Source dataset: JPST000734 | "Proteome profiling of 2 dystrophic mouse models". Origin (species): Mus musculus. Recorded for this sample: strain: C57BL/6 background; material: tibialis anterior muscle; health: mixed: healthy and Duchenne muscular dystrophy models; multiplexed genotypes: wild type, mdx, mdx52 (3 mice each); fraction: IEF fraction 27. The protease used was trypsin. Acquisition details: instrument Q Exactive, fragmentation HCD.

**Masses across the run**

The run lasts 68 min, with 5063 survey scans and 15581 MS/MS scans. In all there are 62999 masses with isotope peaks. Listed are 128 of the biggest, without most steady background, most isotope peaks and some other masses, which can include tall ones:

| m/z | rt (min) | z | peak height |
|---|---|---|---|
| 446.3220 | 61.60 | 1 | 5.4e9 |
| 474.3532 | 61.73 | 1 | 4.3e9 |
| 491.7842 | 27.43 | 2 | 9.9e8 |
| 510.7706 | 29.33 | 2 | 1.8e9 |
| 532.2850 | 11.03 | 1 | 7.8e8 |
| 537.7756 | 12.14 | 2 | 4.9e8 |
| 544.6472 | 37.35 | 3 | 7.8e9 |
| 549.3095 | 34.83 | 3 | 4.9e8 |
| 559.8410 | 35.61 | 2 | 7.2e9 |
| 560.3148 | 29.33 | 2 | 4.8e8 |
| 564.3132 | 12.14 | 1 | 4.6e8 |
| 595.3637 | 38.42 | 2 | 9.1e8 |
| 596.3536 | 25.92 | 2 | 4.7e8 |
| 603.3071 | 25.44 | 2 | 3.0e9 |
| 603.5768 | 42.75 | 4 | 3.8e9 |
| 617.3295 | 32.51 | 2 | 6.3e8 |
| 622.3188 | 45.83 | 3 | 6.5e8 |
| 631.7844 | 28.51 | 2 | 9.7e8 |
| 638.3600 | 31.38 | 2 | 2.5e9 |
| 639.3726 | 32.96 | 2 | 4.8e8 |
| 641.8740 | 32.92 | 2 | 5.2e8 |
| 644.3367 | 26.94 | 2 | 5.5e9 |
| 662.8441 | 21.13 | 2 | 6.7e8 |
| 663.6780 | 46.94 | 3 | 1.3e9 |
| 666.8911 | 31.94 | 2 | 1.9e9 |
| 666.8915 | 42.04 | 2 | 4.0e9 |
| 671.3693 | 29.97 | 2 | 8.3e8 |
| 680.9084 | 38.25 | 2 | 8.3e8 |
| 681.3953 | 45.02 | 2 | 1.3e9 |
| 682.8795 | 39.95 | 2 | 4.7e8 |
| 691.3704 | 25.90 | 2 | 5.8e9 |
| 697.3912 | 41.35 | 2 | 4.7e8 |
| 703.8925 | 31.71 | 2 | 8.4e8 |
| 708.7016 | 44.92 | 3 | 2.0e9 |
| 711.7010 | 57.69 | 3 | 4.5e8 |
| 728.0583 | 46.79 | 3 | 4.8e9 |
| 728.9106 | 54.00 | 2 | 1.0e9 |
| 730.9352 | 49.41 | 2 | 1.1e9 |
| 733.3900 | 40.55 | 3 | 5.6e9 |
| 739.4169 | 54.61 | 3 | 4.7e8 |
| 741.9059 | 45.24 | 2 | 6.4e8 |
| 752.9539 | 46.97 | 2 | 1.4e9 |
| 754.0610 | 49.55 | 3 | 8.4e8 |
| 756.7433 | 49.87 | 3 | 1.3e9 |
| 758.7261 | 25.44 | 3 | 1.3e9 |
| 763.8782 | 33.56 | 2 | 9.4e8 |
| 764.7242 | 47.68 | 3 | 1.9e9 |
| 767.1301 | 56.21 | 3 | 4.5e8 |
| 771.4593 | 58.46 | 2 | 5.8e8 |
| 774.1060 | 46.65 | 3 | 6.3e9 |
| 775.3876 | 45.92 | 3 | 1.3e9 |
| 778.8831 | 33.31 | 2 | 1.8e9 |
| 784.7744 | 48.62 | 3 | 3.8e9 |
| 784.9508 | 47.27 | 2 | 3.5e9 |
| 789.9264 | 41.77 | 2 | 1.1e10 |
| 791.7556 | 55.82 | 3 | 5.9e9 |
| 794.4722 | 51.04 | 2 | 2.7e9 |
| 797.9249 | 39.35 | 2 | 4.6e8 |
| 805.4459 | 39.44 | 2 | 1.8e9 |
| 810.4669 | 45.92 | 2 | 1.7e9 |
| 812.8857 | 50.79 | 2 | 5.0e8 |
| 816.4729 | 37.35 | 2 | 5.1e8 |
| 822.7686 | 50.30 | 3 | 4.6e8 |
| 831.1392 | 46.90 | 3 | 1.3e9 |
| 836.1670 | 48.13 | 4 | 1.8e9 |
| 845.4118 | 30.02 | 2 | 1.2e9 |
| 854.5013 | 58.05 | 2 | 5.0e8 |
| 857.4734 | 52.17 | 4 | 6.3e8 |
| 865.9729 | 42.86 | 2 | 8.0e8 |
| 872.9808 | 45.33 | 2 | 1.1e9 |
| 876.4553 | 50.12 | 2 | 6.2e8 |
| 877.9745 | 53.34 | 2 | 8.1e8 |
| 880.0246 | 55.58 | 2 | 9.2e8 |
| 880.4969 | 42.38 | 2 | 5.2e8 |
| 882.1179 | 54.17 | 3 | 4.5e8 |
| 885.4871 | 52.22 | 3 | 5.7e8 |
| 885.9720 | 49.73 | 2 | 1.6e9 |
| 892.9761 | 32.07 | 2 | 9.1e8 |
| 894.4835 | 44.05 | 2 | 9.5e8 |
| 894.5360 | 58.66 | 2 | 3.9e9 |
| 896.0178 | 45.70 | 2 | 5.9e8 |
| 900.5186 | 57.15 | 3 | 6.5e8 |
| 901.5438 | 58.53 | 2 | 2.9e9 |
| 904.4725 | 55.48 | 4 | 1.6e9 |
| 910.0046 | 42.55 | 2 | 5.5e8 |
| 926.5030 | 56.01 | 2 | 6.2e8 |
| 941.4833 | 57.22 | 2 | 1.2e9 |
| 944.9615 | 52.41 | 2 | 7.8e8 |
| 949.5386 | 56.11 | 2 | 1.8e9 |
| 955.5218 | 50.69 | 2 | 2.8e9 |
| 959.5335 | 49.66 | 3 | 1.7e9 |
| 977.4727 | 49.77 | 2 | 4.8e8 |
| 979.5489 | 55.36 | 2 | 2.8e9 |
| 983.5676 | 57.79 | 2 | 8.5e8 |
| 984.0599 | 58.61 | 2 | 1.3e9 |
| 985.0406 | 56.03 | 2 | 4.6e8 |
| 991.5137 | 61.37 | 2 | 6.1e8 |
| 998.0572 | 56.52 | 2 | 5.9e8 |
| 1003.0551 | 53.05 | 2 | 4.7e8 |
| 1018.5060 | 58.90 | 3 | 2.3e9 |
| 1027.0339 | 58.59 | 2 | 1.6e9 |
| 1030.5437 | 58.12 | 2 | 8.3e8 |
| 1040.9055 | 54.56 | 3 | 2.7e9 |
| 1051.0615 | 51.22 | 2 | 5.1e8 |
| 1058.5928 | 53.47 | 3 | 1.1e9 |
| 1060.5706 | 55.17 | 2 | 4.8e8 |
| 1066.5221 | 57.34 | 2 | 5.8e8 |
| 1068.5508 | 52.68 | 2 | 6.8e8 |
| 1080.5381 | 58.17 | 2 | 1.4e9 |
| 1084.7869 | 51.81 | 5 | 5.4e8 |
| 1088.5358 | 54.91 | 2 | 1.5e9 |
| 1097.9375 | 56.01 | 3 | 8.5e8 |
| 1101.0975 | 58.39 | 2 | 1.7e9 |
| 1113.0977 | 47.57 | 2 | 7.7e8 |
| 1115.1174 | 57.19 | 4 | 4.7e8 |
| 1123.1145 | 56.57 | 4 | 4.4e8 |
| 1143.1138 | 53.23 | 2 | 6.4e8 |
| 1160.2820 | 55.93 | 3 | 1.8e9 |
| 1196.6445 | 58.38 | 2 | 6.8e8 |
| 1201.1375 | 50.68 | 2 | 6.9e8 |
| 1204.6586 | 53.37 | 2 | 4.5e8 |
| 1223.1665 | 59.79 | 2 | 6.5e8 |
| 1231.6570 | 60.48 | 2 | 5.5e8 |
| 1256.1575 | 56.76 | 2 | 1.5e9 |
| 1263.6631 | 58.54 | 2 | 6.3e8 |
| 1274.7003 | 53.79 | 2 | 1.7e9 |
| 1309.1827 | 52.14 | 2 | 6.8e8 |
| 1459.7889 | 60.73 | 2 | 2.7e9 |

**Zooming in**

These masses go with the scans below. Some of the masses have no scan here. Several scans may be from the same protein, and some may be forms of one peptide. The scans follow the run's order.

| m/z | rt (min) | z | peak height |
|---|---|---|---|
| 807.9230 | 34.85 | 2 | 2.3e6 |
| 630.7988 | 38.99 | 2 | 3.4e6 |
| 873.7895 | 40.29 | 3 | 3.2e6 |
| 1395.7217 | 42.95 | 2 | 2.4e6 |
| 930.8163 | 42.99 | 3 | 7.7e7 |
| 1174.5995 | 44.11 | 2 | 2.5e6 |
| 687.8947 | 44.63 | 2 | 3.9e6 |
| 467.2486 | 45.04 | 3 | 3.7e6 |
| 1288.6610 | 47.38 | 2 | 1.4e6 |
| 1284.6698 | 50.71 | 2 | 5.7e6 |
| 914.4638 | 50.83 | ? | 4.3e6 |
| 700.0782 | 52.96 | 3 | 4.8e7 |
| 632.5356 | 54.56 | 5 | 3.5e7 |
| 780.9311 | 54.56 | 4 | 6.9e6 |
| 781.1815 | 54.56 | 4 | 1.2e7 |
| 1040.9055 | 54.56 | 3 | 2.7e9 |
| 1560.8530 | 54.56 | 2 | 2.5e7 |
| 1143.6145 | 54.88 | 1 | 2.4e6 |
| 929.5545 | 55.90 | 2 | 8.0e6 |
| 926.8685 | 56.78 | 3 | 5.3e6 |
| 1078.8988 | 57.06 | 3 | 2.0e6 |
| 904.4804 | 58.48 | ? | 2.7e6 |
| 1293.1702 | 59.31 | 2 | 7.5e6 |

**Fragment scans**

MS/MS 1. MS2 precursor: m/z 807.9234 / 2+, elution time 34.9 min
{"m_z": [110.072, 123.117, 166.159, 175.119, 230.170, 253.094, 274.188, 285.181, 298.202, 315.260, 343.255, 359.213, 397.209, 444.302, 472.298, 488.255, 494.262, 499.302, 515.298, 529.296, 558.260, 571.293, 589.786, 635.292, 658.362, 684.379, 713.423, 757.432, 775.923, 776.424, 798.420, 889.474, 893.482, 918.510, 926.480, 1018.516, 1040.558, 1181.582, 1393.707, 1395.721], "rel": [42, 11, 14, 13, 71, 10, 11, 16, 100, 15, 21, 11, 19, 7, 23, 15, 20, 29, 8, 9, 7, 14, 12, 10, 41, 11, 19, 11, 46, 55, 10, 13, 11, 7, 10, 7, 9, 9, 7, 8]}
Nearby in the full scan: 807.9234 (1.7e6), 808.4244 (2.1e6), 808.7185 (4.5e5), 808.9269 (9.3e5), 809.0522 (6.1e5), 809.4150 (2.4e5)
Annotation: 558.260 y5; 343.255 b1; 472.298 b2; 658.362 b4; 757.432 b5; 529.296 b8 2+; 1040.558 b8-NH3; 315.260 a1; 444.302 a2; 230.170 tag ion
Proposed peptide: (tmt)-LEADVSGRP(ox)PPTM
Certainty: 0.20
Alternative assignments: (tmt)-LEADVSGRPP(ox)PTM (confidence 0.20); (tmt)-LEADVSGRPPP(ox)TM (confidence 0.20); none of these (confidence 0.40)
Source protein: Titin (Ttn, A2ASS6), if the peptide is right

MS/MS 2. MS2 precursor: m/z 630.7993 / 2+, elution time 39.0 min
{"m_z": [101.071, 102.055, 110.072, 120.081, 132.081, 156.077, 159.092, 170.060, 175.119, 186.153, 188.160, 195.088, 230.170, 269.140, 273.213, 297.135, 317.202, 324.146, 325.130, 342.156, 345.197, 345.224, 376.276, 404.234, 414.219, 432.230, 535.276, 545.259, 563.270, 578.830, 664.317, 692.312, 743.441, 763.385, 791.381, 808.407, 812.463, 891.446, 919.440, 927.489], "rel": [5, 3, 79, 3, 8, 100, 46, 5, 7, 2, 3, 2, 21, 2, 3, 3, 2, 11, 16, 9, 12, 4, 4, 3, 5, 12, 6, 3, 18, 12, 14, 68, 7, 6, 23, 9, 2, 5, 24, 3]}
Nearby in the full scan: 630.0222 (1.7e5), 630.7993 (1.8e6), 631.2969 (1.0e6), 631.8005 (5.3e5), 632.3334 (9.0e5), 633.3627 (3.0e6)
Annotation: 156.077 y1; 342.156 y2; 345.197 b1; 432.230 b2; 563.270 b3; 692.312 b4; 791.381 b5; 919.440 b6; 324.146 y2-H2O; 414.219 b2-H2O; 545.259 b3-H2O; 317.202 a1; 404.234 a2; 535.276 a3; 664.317 a4; 763.385 a5; 891.446 a6; 101.071 Q immonium; 102.055 E immonium; 110.072 H immonium; 159.092 W immonium; 230.170 tag ion
Proposed peptide: (tmt)-DSMEVQWH
Certainty: 0.99
Source protein: Titin (Ttn, A2ASS6)

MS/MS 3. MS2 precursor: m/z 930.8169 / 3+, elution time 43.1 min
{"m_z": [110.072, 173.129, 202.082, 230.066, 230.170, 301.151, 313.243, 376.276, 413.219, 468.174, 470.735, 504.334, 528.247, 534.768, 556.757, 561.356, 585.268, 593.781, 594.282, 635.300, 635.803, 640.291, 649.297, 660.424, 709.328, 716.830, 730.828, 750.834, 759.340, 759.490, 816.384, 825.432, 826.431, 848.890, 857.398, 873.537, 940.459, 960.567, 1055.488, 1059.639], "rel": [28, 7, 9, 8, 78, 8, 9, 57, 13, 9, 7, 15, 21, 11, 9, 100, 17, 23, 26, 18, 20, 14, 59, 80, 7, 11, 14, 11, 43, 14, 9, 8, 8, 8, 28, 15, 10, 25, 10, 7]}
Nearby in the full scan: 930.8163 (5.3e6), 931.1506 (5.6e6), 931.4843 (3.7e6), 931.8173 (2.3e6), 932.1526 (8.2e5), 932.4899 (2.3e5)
Annotation: 376.276 y1; 504.334 y2; 561.356 y3; 660.424 y4; 759.490 y5; 873.537 y6; 960.567 y7; 1059.639 y8; 825.432 b4; 413.219 b4 2+; 940.459 b5; 470.735 b5 2+; 1055.488 b6; 528.247 b6 2+; 556.757 b7 2+; 585.268 b8 2+; 649.297 b9 2+; 730.828 b10 2+; 759.340 b11 2+; 640.291 b9-H2O 2+; 857.398 b13-H2O 2+; 202.082 internal SN; 301.151 internal VSN; 110.072 H immonium; 230.170 tag ion; 826.431 b4 M+1
Proposed peptide: (tmt)-ETHK(succ)DDGGQYGITVSNVVGQK(tmt)
Certainty: 0.85
Alternative assignments: none of these (confidence 0.15)
Source protein: Titin (Ttn, A2ASS6)

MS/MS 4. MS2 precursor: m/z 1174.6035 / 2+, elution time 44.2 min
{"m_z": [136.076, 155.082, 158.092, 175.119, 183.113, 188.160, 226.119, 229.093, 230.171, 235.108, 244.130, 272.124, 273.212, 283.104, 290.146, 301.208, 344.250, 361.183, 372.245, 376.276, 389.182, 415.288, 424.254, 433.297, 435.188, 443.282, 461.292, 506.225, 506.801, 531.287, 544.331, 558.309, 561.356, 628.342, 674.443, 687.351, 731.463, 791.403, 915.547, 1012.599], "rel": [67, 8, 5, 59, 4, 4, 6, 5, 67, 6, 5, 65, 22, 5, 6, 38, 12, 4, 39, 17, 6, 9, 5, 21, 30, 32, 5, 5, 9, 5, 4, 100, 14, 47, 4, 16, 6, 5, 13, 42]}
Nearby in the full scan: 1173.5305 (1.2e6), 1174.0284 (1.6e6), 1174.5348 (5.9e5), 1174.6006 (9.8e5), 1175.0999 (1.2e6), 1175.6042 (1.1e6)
Annotation: 376.276 y1; 433.297 y2; 561.356 y3; 674.443 y4; 731.463 y5; 915.547 y7; 1012.599 y8; 301.208 b1; 372.245 b2; 443.282 b3; 558.309 b4; 687.351 b5; 544.331 y3-NH3; 628.342 y10-H2O 2+; 273.212 a1; 344.250 a2; 415.288 a3; 389.182 internal WTT; 230.171 tag ion
Proposed peptide: (tmt)-AAADEWTTC(cam)TPPSGLQGK(tmt)
Certainty: 0.99
Source protein: Titin (Ttn, A2ASS6)

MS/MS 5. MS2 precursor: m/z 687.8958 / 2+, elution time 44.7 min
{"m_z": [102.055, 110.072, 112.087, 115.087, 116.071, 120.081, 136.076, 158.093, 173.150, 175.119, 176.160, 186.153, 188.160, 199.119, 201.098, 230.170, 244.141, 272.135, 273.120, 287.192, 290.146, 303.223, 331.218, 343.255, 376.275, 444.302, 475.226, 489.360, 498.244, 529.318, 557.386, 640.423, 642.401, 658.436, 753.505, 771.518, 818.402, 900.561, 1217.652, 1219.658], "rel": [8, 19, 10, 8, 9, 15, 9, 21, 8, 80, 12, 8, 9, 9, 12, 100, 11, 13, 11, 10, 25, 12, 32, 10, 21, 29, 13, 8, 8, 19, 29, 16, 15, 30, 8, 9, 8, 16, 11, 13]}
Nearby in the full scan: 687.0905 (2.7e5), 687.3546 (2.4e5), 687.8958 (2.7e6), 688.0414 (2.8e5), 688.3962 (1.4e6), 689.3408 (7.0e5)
Annotation: 175.119 y1; 290.146 y2; 475.226 y4; 818.402 y7; 331.218 b1; 444.302 b2; 557.386 b3; 658.436 b4; 771.518 b5; 900.561 b6; 158.093 y1-NH3; 272.135 y2-H2O; 273.120 y2-NH3; 640.423 b4-H2O; 753.505 b5-H2O; 303.223 a1; 102.055 E immonium; 112.087 R-NH3 immonium; 230.170 tag ion
Proposed peptide: (tmt)-TLLTIENAN(deam)R
Certainty: 0.99
Source protein: Titin (Ttn, A2ASS6)

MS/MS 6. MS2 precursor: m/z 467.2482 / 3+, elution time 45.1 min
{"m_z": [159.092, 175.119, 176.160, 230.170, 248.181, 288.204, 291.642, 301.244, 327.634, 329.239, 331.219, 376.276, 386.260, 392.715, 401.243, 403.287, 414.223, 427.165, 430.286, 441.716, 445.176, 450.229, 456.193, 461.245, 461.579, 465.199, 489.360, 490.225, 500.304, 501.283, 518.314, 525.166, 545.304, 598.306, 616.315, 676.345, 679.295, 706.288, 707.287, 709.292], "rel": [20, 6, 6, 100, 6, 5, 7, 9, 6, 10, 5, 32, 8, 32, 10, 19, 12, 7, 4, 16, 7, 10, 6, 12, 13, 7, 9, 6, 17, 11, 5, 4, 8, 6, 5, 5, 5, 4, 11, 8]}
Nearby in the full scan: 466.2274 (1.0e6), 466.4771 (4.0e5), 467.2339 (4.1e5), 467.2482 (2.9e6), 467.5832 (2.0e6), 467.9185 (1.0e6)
Annotation: none
Proposed peptide: unassigned

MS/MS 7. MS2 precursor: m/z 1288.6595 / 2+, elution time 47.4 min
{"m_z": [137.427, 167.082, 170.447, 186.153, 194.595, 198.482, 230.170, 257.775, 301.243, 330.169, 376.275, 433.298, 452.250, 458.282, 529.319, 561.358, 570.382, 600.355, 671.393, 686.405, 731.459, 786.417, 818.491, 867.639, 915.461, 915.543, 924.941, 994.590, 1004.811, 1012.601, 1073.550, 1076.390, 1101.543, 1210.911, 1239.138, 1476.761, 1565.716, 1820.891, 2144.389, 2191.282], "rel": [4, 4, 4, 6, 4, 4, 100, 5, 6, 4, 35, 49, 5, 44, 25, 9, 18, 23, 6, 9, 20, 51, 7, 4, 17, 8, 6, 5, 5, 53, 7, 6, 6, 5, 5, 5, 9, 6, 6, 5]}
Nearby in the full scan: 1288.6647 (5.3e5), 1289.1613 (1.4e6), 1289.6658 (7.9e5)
Against scan 4, this peptide measures about 228.11 Da heavier. The peaks in common include scan 4's y1, y2, y3, y5, y7 and y8. Moved by the same mass: that scan's b1 to 529.319 (b2 here), b2 to 600.355 (b3 here), b3 to 671.393 (b4 here), b4 to 786.417 (b5 here), b5 to 915.461 (b6 here).
Annotation: 376.275 y1; 433.298 y2; 561.358 y3; 731.459 y5; 818.491 y6; 915.543 y7; 1012.601 y8; 458.282 b1; 529.319 b2; 600.355 b3; 671.393 b4; 786.417 b5; 915.461 b6; 1101.543 b7; 994.590 y8-H2O; 1073.550 a7; 452.250 internal PPSGL; 230.170 tag ion
Proposed peptide: (tmt)-K(succ)AAADEWTTC(cam)TPPSGLQGK(tmt)
Certainty: 0.90
Source protein: Titin (Ttn, A2ASS6)

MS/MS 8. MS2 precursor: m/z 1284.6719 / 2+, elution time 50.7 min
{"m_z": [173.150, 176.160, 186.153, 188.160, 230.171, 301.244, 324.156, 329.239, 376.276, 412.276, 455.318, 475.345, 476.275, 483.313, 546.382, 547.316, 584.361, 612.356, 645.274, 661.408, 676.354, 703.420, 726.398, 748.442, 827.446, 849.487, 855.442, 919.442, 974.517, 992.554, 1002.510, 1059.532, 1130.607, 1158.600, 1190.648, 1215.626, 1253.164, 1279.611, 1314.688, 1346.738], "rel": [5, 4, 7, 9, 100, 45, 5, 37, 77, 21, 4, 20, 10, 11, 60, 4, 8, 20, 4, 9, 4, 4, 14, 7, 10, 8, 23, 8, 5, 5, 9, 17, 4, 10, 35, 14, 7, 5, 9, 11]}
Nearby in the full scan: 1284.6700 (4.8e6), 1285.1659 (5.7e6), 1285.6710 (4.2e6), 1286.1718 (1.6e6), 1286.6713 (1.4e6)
Annotation: 376.276 y1; 475.345 y2; 546.382 y3; 661.408 y4; 748.442 y5; 849.487 y6; 992.554 y7; 1190.648 y9; 1346.738 y11; 329.239 b1; 476.275 b2; 547.316 b3; 676.354 b4; 919.442 b6; 1279.611 b10; 1002.510 y17-H2O 2+; 412.276 b2-CH4SO; 483.313 b3-CH4SO; 612.356 b4-CH4SO; 726.398 b5-CH4SO; 855.442 b6-CH4SO; 1059.532 b8-CH4SO; 1158.600 b9-CH4SO; 1215.626 b10-CH4SO; 1314.688 b11-CH4SO; 301.244 a1; 645.274 internal PTE(me)TSD; 230.171 tag ion
Proposed peptide: (tmt)-VM(ox)AENEFGVGVPTE(me)TSDAVK(tmt)
Certainty: 0.90
Source protein: Titin (Ttn, A2ASS6)

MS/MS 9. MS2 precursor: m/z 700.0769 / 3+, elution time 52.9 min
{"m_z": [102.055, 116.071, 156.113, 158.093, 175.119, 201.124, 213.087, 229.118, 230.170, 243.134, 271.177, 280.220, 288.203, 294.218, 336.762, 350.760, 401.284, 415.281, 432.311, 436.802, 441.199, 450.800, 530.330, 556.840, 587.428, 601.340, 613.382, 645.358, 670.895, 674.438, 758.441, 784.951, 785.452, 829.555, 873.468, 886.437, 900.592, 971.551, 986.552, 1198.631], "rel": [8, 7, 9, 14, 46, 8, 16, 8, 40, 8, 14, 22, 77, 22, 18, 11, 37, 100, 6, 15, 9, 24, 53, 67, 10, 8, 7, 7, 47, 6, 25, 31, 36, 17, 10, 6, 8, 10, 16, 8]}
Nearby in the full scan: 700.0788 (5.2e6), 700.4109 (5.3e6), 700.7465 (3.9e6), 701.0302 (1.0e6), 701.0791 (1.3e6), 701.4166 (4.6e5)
Annotation: 175.119 y1; 288.203 y2; 530.330 y4; 645.358 y5; 758.441 y6; 873.468 y7; 986.552 y8; 1198.631 y10; 587.428 b1; 294.218 b1 2+; 350.760 b2 2+; 829.555 b3; 415.281 b3 2+; 900.592 b4; 450.800 b4 2+; 556.840 b6 2+; 613.382 b7 2+; 670.895 b8 2+; 784.951 b10 2+; 158.093 y1-NH3; 271.177 y2-NH3; 201.124 internal DI-CO; 213.087 internal PD; 229.118 internal DI; 243.134 internal LE; 441.199 internal PDID; 102.055 E immonium; 230.170 tag ion; 785.452 b10 2+ M+1
Proposed peptide: (tmt)-K(tmt)LEAPDIDLDLELR
Certainty: 0.99
Source protein: Titin (Ttn, A2ASS6)

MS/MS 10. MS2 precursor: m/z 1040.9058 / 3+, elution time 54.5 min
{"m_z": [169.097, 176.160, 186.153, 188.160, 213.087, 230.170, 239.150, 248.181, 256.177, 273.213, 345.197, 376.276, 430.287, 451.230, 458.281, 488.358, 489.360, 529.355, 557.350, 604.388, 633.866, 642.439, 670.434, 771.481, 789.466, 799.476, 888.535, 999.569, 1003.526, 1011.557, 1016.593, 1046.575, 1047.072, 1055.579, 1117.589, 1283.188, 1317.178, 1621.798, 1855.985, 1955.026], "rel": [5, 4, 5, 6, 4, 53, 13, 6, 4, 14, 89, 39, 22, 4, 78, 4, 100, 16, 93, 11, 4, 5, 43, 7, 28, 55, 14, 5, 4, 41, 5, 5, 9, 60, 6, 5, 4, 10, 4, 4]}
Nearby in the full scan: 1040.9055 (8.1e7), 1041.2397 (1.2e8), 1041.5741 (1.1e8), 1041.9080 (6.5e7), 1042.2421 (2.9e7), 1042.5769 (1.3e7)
Annotation: 376.276 y1; 489.360 y2; 604.388 y3; 789.466 y5; 888.535 y6; 1016.593 y7; 1055.579 y17 2+; 345.197 b1; 458.281 b2; 557.350 b3; 670.434 b4; 799.476 b5; 1011.557 b7; 633.866 b9 2+; 1003.526 b16 2+; 999.569 y7-NH3; 1046.575 y17-H2O 2+; 1047.072 y17-NH3 2+; 430.287 a2; 529.355 a3; 642.439 a4; 771.481 a5; 169.097 internal PA; 213.087 internal PD; 256.177 internal VR; 230.170 tag ion
Proposed peptide: (tmt)-DLVIEPDVRPAFSSYSVQVGQDLK(tmt)
Certainty: 0.99
Source protein: Titin (Ttn, A2ASS6)

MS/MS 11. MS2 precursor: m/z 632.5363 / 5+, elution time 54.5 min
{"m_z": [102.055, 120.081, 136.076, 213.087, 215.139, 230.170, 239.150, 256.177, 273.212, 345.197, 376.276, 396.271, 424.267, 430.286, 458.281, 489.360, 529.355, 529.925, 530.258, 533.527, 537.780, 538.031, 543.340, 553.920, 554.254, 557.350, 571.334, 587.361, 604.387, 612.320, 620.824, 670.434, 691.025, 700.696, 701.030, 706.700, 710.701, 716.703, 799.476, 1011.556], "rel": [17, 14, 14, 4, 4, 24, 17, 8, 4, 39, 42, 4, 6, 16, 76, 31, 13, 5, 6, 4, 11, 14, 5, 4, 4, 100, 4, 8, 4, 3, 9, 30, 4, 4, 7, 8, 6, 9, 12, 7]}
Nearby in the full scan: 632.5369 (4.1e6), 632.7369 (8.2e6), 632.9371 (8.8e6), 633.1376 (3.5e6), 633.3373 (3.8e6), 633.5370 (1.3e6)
Annotation: 376.276 y1; 489.360 y2; 620.824 y9 2+; 716.703 y17 3+; 345.197 b1; 458.281 b2; 557.350 b3; 670.434 b4; 799.476 b5; 1011.556 b7; 430.286 a2; 529.355 a3; 213.087 internal PD; 256.177 internal VR; 424.267 internal VRPA; 102.055 E immonium; 120.081 F immonium; 136.076 Y immonium; 230.170 tag ion
Proposed peptide: (tmt)-DLVIEPDVRPAFSSYSVQVGQDLK(tmt) and a calcium ion in place of two protons (+37.947 Da), position not fixed by the fragments
Certainty: 0.40
Alternative assignments: none of these (confidence 0.60)
Source protein: Titin (Ttn, A2ASS6), if the peptide is right

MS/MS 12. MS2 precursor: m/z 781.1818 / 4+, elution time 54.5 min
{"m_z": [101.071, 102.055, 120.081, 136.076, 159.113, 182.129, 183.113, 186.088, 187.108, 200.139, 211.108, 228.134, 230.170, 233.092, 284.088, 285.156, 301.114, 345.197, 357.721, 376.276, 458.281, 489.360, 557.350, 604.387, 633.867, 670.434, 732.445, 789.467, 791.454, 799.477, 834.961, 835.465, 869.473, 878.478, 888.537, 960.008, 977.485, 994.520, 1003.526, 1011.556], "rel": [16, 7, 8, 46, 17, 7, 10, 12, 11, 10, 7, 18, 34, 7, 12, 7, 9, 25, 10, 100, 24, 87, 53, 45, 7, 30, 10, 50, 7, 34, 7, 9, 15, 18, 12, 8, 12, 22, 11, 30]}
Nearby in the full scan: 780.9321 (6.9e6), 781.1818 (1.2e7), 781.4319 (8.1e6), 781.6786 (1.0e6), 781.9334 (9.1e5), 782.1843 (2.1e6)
Annotation: 376.276 y1; 489.360 y2; 604.387 y3; 732.445 y4; 789.467 y5; 888.537 y6; 345.197 b1; 458.281 b2; 557.350 b3; 670.434 b4; 799.477 b5; 1011.556 b7; 633.867 b9 2+; 834.961 b13 2+; 878.478 b14 2+; 960.008 b15 2+; 1003.526 b16 2+; 357.721 y4-H2O 2+; 869.473 b14-H2O 2+; 994.520 b16-H2O 2+; 159.113 internal SV-CO; 186.088 internal GQ; 187.108 internal SV; 200.139 internal VQ-CO; 228.134 internal VQ; 285.156 internal QVG; 301.114 internal GQD; 101.071 Q immonium; 102.055 E immonium; 120.081 F immonium; 136.076 Y immonium; 230.170 tag ion; 835.465 b13 2+ M+1
Proposed peptide: (tmt)-DLVIEPDVRPAFSSYSVQVGQDLK(tmt) as its M+1 isotope
Certainty: 0.99
Source protein: Titin (Ttn, A2ASS6)

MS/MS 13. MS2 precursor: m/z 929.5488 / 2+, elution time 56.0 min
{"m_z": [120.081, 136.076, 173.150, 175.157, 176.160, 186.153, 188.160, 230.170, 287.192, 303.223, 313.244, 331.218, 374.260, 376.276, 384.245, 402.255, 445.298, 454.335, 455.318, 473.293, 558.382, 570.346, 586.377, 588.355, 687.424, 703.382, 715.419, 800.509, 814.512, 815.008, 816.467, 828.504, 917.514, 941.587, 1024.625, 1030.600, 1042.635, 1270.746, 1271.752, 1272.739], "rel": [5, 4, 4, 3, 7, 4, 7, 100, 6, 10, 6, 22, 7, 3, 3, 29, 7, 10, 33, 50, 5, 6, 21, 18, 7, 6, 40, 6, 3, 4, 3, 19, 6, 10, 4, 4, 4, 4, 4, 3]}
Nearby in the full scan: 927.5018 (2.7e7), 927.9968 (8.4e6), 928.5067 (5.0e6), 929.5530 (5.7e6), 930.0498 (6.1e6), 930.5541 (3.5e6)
Annotation: 588.355 y3; 703.382 y4; 816.467 y5; 917.514 y6; 1030.600 y7; 331.218 b1; 402.255 b2; 473.293 b3; 586.377 b4; 715.419 b5; 828.504 b6; 941.587 b7; 1042.635 b8; 1270.746 b10; 814.512 b11 2+; 570.346 y3-H2O; 384.245 b2-H2O; 1024.625 b8-H2O; 303.223 a1; 374.260 a2; 445.298 a3; 558.382 a4; 687.424 a5; 800.509 a6; 455.318 internal K(tmt)P; 230.170 tag ion; 815.008 b11 2+ M+1; 1271.752 b10 M+1
Proposed peptide: (tmt)-TAAIEIITLDK(tmt)PD
Certainty: 0.99
Source protein: Titin (Ttn, A2ASS6)

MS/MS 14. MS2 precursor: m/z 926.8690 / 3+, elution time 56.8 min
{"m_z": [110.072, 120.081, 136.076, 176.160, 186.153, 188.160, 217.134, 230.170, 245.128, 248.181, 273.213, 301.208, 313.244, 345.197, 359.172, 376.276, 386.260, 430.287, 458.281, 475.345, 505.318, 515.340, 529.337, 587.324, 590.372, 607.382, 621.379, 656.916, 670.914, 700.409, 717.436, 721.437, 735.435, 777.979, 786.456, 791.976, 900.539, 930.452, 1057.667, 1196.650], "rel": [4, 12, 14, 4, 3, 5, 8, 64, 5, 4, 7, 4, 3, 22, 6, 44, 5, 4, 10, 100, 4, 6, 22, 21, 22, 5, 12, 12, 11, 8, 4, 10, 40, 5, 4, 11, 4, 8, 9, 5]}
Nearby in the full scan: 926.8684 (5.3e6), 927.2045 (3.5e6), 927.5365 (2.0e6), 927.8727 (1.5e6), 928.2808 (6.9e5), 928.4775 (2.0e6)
Annotation: 376.276 y1; 475.345 y2; 590.372 y3; 1196.650 y8; 345.197 b1; 458.281 b2; 587.324 b3; 700.409 b4; 1057.667 b5; 529.337 b5 2+; 621.379 b7 2+; 670.914 b8 2+; 735.435 b9 2+; 791.976 b10 2+; 430.287 a2; 217.134 internal PF-CO; 245.128 internal PF; 359.172 internal PFN; 120.081 F immonium; 230.170 tag ion
Proposed peptide: (tmt)-DIEIK(tmt)PSVELPFNTFN(deam)VK(tmt)
Certainty: 0.99
Source protein: Titin (Ttn, A2ASS6)

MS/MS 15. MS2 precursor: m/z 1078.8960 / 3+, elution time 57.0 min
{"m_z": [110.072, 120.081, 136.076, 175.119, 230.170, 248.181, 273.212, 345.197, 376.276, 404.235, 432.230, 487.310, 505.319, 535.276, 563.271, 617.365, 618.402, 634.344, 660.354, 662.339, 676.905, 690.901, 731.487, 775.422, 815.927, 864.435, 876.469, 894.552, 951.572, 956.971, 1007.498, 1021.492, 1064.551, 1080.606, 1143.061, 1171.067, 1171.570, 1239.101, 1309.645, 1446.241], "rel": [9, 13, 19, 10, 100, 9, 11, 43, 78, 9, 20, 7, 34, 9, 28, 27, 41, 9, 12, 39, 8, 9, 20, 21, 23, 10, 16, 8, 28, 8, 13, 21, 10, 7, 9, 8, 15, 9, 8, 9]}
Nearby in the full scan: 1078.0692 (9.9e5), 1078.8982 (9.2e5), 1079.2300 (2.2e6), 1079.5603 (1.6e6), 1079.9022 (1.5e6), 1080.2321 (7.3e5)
Annotation: 376.276 y1; 505.319 y2; 618.402 y3; 731.487 y4; 894.552 y5; 951.572 y6; 1080.606 y7; 345.197 b1; 432.230 b2; 563.271 b3; 662.339 b4; 775.422 b5; 876.469 b6; 660.354 b9 2+; 815.927 b12 2+; 864.435 b13 2+; 956.971 b16 2+; 1021.492 b17 2+; 1171.067 b20 2+; 487.310 y2-H2O; 404.235 a2; 535.276 a3; 634.344 a4; 136.076 Y immonium; 230.170 tag ion; 1171.570 b20 2+ M+1
Proposed peptide: (tmt)-DSMVLTWTRPVDD(-h2o)GGAEIEGYILEK(tmt)
Certainty: 0.85
Alternative assignments: none of these (confidence 0.15)
Source protein: Titin (Ttn, A2ASS6)

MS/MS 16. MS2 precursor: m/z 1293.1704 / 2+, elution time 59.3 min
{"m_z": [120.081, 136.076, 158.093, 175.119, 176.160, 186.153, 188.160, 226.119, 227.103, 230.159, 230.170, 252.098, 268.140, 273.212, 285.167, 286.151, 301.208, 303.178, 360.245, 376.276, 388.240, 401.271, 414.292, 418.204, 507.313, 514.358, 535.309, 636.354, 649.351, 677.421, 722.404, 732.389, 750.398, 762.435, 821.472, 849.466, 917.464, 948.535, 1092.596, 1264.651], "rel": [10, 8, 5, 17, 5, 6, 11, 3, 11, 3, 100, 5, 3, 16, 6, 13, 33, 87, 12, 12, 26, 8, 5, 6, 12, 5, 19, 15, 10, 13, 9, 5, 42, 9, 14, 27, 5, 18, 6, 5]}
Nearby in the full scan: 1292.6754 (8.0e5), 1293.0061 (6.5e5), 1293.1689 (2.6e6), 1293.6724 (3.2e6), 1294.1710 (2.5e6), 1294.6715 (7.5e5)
Annotation: 175.119 y1; 303.178 y2; 418.204 y3; 917.464 y8; 1264.651 y11; 301.208 b1; 388.240 b2; 535.309 b3; 636.354 b4; 750.398 b5; 849.466 b6; 948.535 b7; 158.093 y1-NH3; 285.167 y2-H2O; 286.151 y2-NH3; 732.389 b5-H2O; 273.212 a1; 360.245 a2; 507.313 a3; 722.404 a5; 821.472 a6; 120.081 F immonium; 230.170 tag ion
Proposed peptide: (tmt)-ASFTNVVE(me)TEFTVTGLVEDQR
Certainty: 0.45
Alternative assignments: (tmt)-ASFTNVVETE(me)FTVTGLVEDQR (confidence 0.45)
Source protein: Titin (Ttn, A2ASS6)

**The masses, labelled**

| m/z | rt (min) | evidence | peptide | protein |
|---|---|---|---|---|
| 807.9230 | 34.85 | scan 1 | (tmt)-LEADVSGRP(ox)PPTM (only a guess) | Ttn, if the peptide is right |
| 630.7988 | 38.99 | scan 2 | (tmt)-DSMEVQWH | Ttn |
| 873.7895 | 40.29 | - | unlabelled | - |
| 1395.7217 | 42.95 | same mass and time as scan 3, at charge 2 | (tmt)-ETHK(succ)DDGGQYGITVSNVVGQK(tmt) | Ttn |
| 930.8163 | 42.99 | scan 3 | (tmt)-ETHK(succ)DDGGQYGITVSNVVGQK(tmt) | Ttn |
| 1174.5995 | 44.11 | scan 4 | (tmt)-AAADEWTTC(cam)TPPSGLQGK(tmt) | Ttn |
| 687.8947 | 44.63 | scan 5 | (tmt)-TLLTIENAN(deam)R | Ttn |
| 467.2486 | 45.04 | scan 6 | unlabelled | - |
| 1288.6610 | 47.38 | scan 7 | (tmt)-K(succ)AAADEWTTC(cam)TPPSGLQGK(tmt) | Ttn |
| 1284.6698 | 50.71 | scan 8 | (tmt)-VM(ox)AENEFGVGVPTE(me)TSDAVK(tmt) | Ttn |
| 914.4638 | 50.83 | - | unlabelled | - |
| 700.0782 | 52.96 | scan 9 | (tmt)-K(tmt)LEAPDIDLDLELR | Ttn |
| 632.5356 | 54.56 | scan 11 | (tmt)-DLVIEPDVRPAFSSYSVQVGQDLK(tmt), carrying a calcium ion in place of two protons (+37.947 Da) at an undetermined site (only a guess) | Ttn, if the peptide is right |
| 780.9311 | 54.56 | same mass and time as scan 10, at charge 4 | (tmt)-DLVIEPDVRPAFSSYSVQVGQDLK(tmt) | Ttn |
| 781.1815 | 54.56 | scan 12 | (tmt)-DLVIEPDVRPAFSSYSVQVGQDLK(tmt) as its M+1 isotope | Ttn |
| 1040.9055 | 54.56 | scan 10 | (tmt)-DLVIEPDVRPAFSSYSVQVGQDLK(tmt) | Ttn |
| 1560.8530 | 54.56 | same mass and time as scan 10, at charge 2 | (tmt)-DLVIEPDVRPAFSSYSVQVGQDLK(tmt) | Ttn |
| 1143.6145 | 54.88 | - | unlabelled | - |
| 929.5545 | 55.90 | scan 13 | (tmt)-TAAIEIITLDK(tmt)PD | Ttn |
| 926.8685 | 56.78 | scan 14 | (tmt)-DIEIK(tmt)PSVELPFNTFN(deam)VK(tmt) | Ttn |
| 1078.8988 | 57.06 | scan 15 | (tmt)-DSMVLTWTRPVDD(-h2o)GGAEIEGYILEK(tmt) | Ttn |
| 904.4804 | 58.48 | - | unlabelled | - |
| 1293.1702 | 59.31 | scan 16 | (tmt)-ASFTNVVE(me)TEFTVTGLVEDQR (site uncertain) | Ttn |

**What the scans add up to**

- Scans 2, 3, 4, 5, 7, 8, 9, 10, 12, 13, 14, 15 and 16: 12 peptides of Titin (Ttn, A2ASS6). These scans cover residues 24144-24151, 24725-24738, 25014-25037, 25080-25113, 25978-25997, 26441-26461, 26705-26729, 26832-26850, 27179-27196 and 28029-28038 of its 35213 residues. Scans 1 and 11 may belong here too.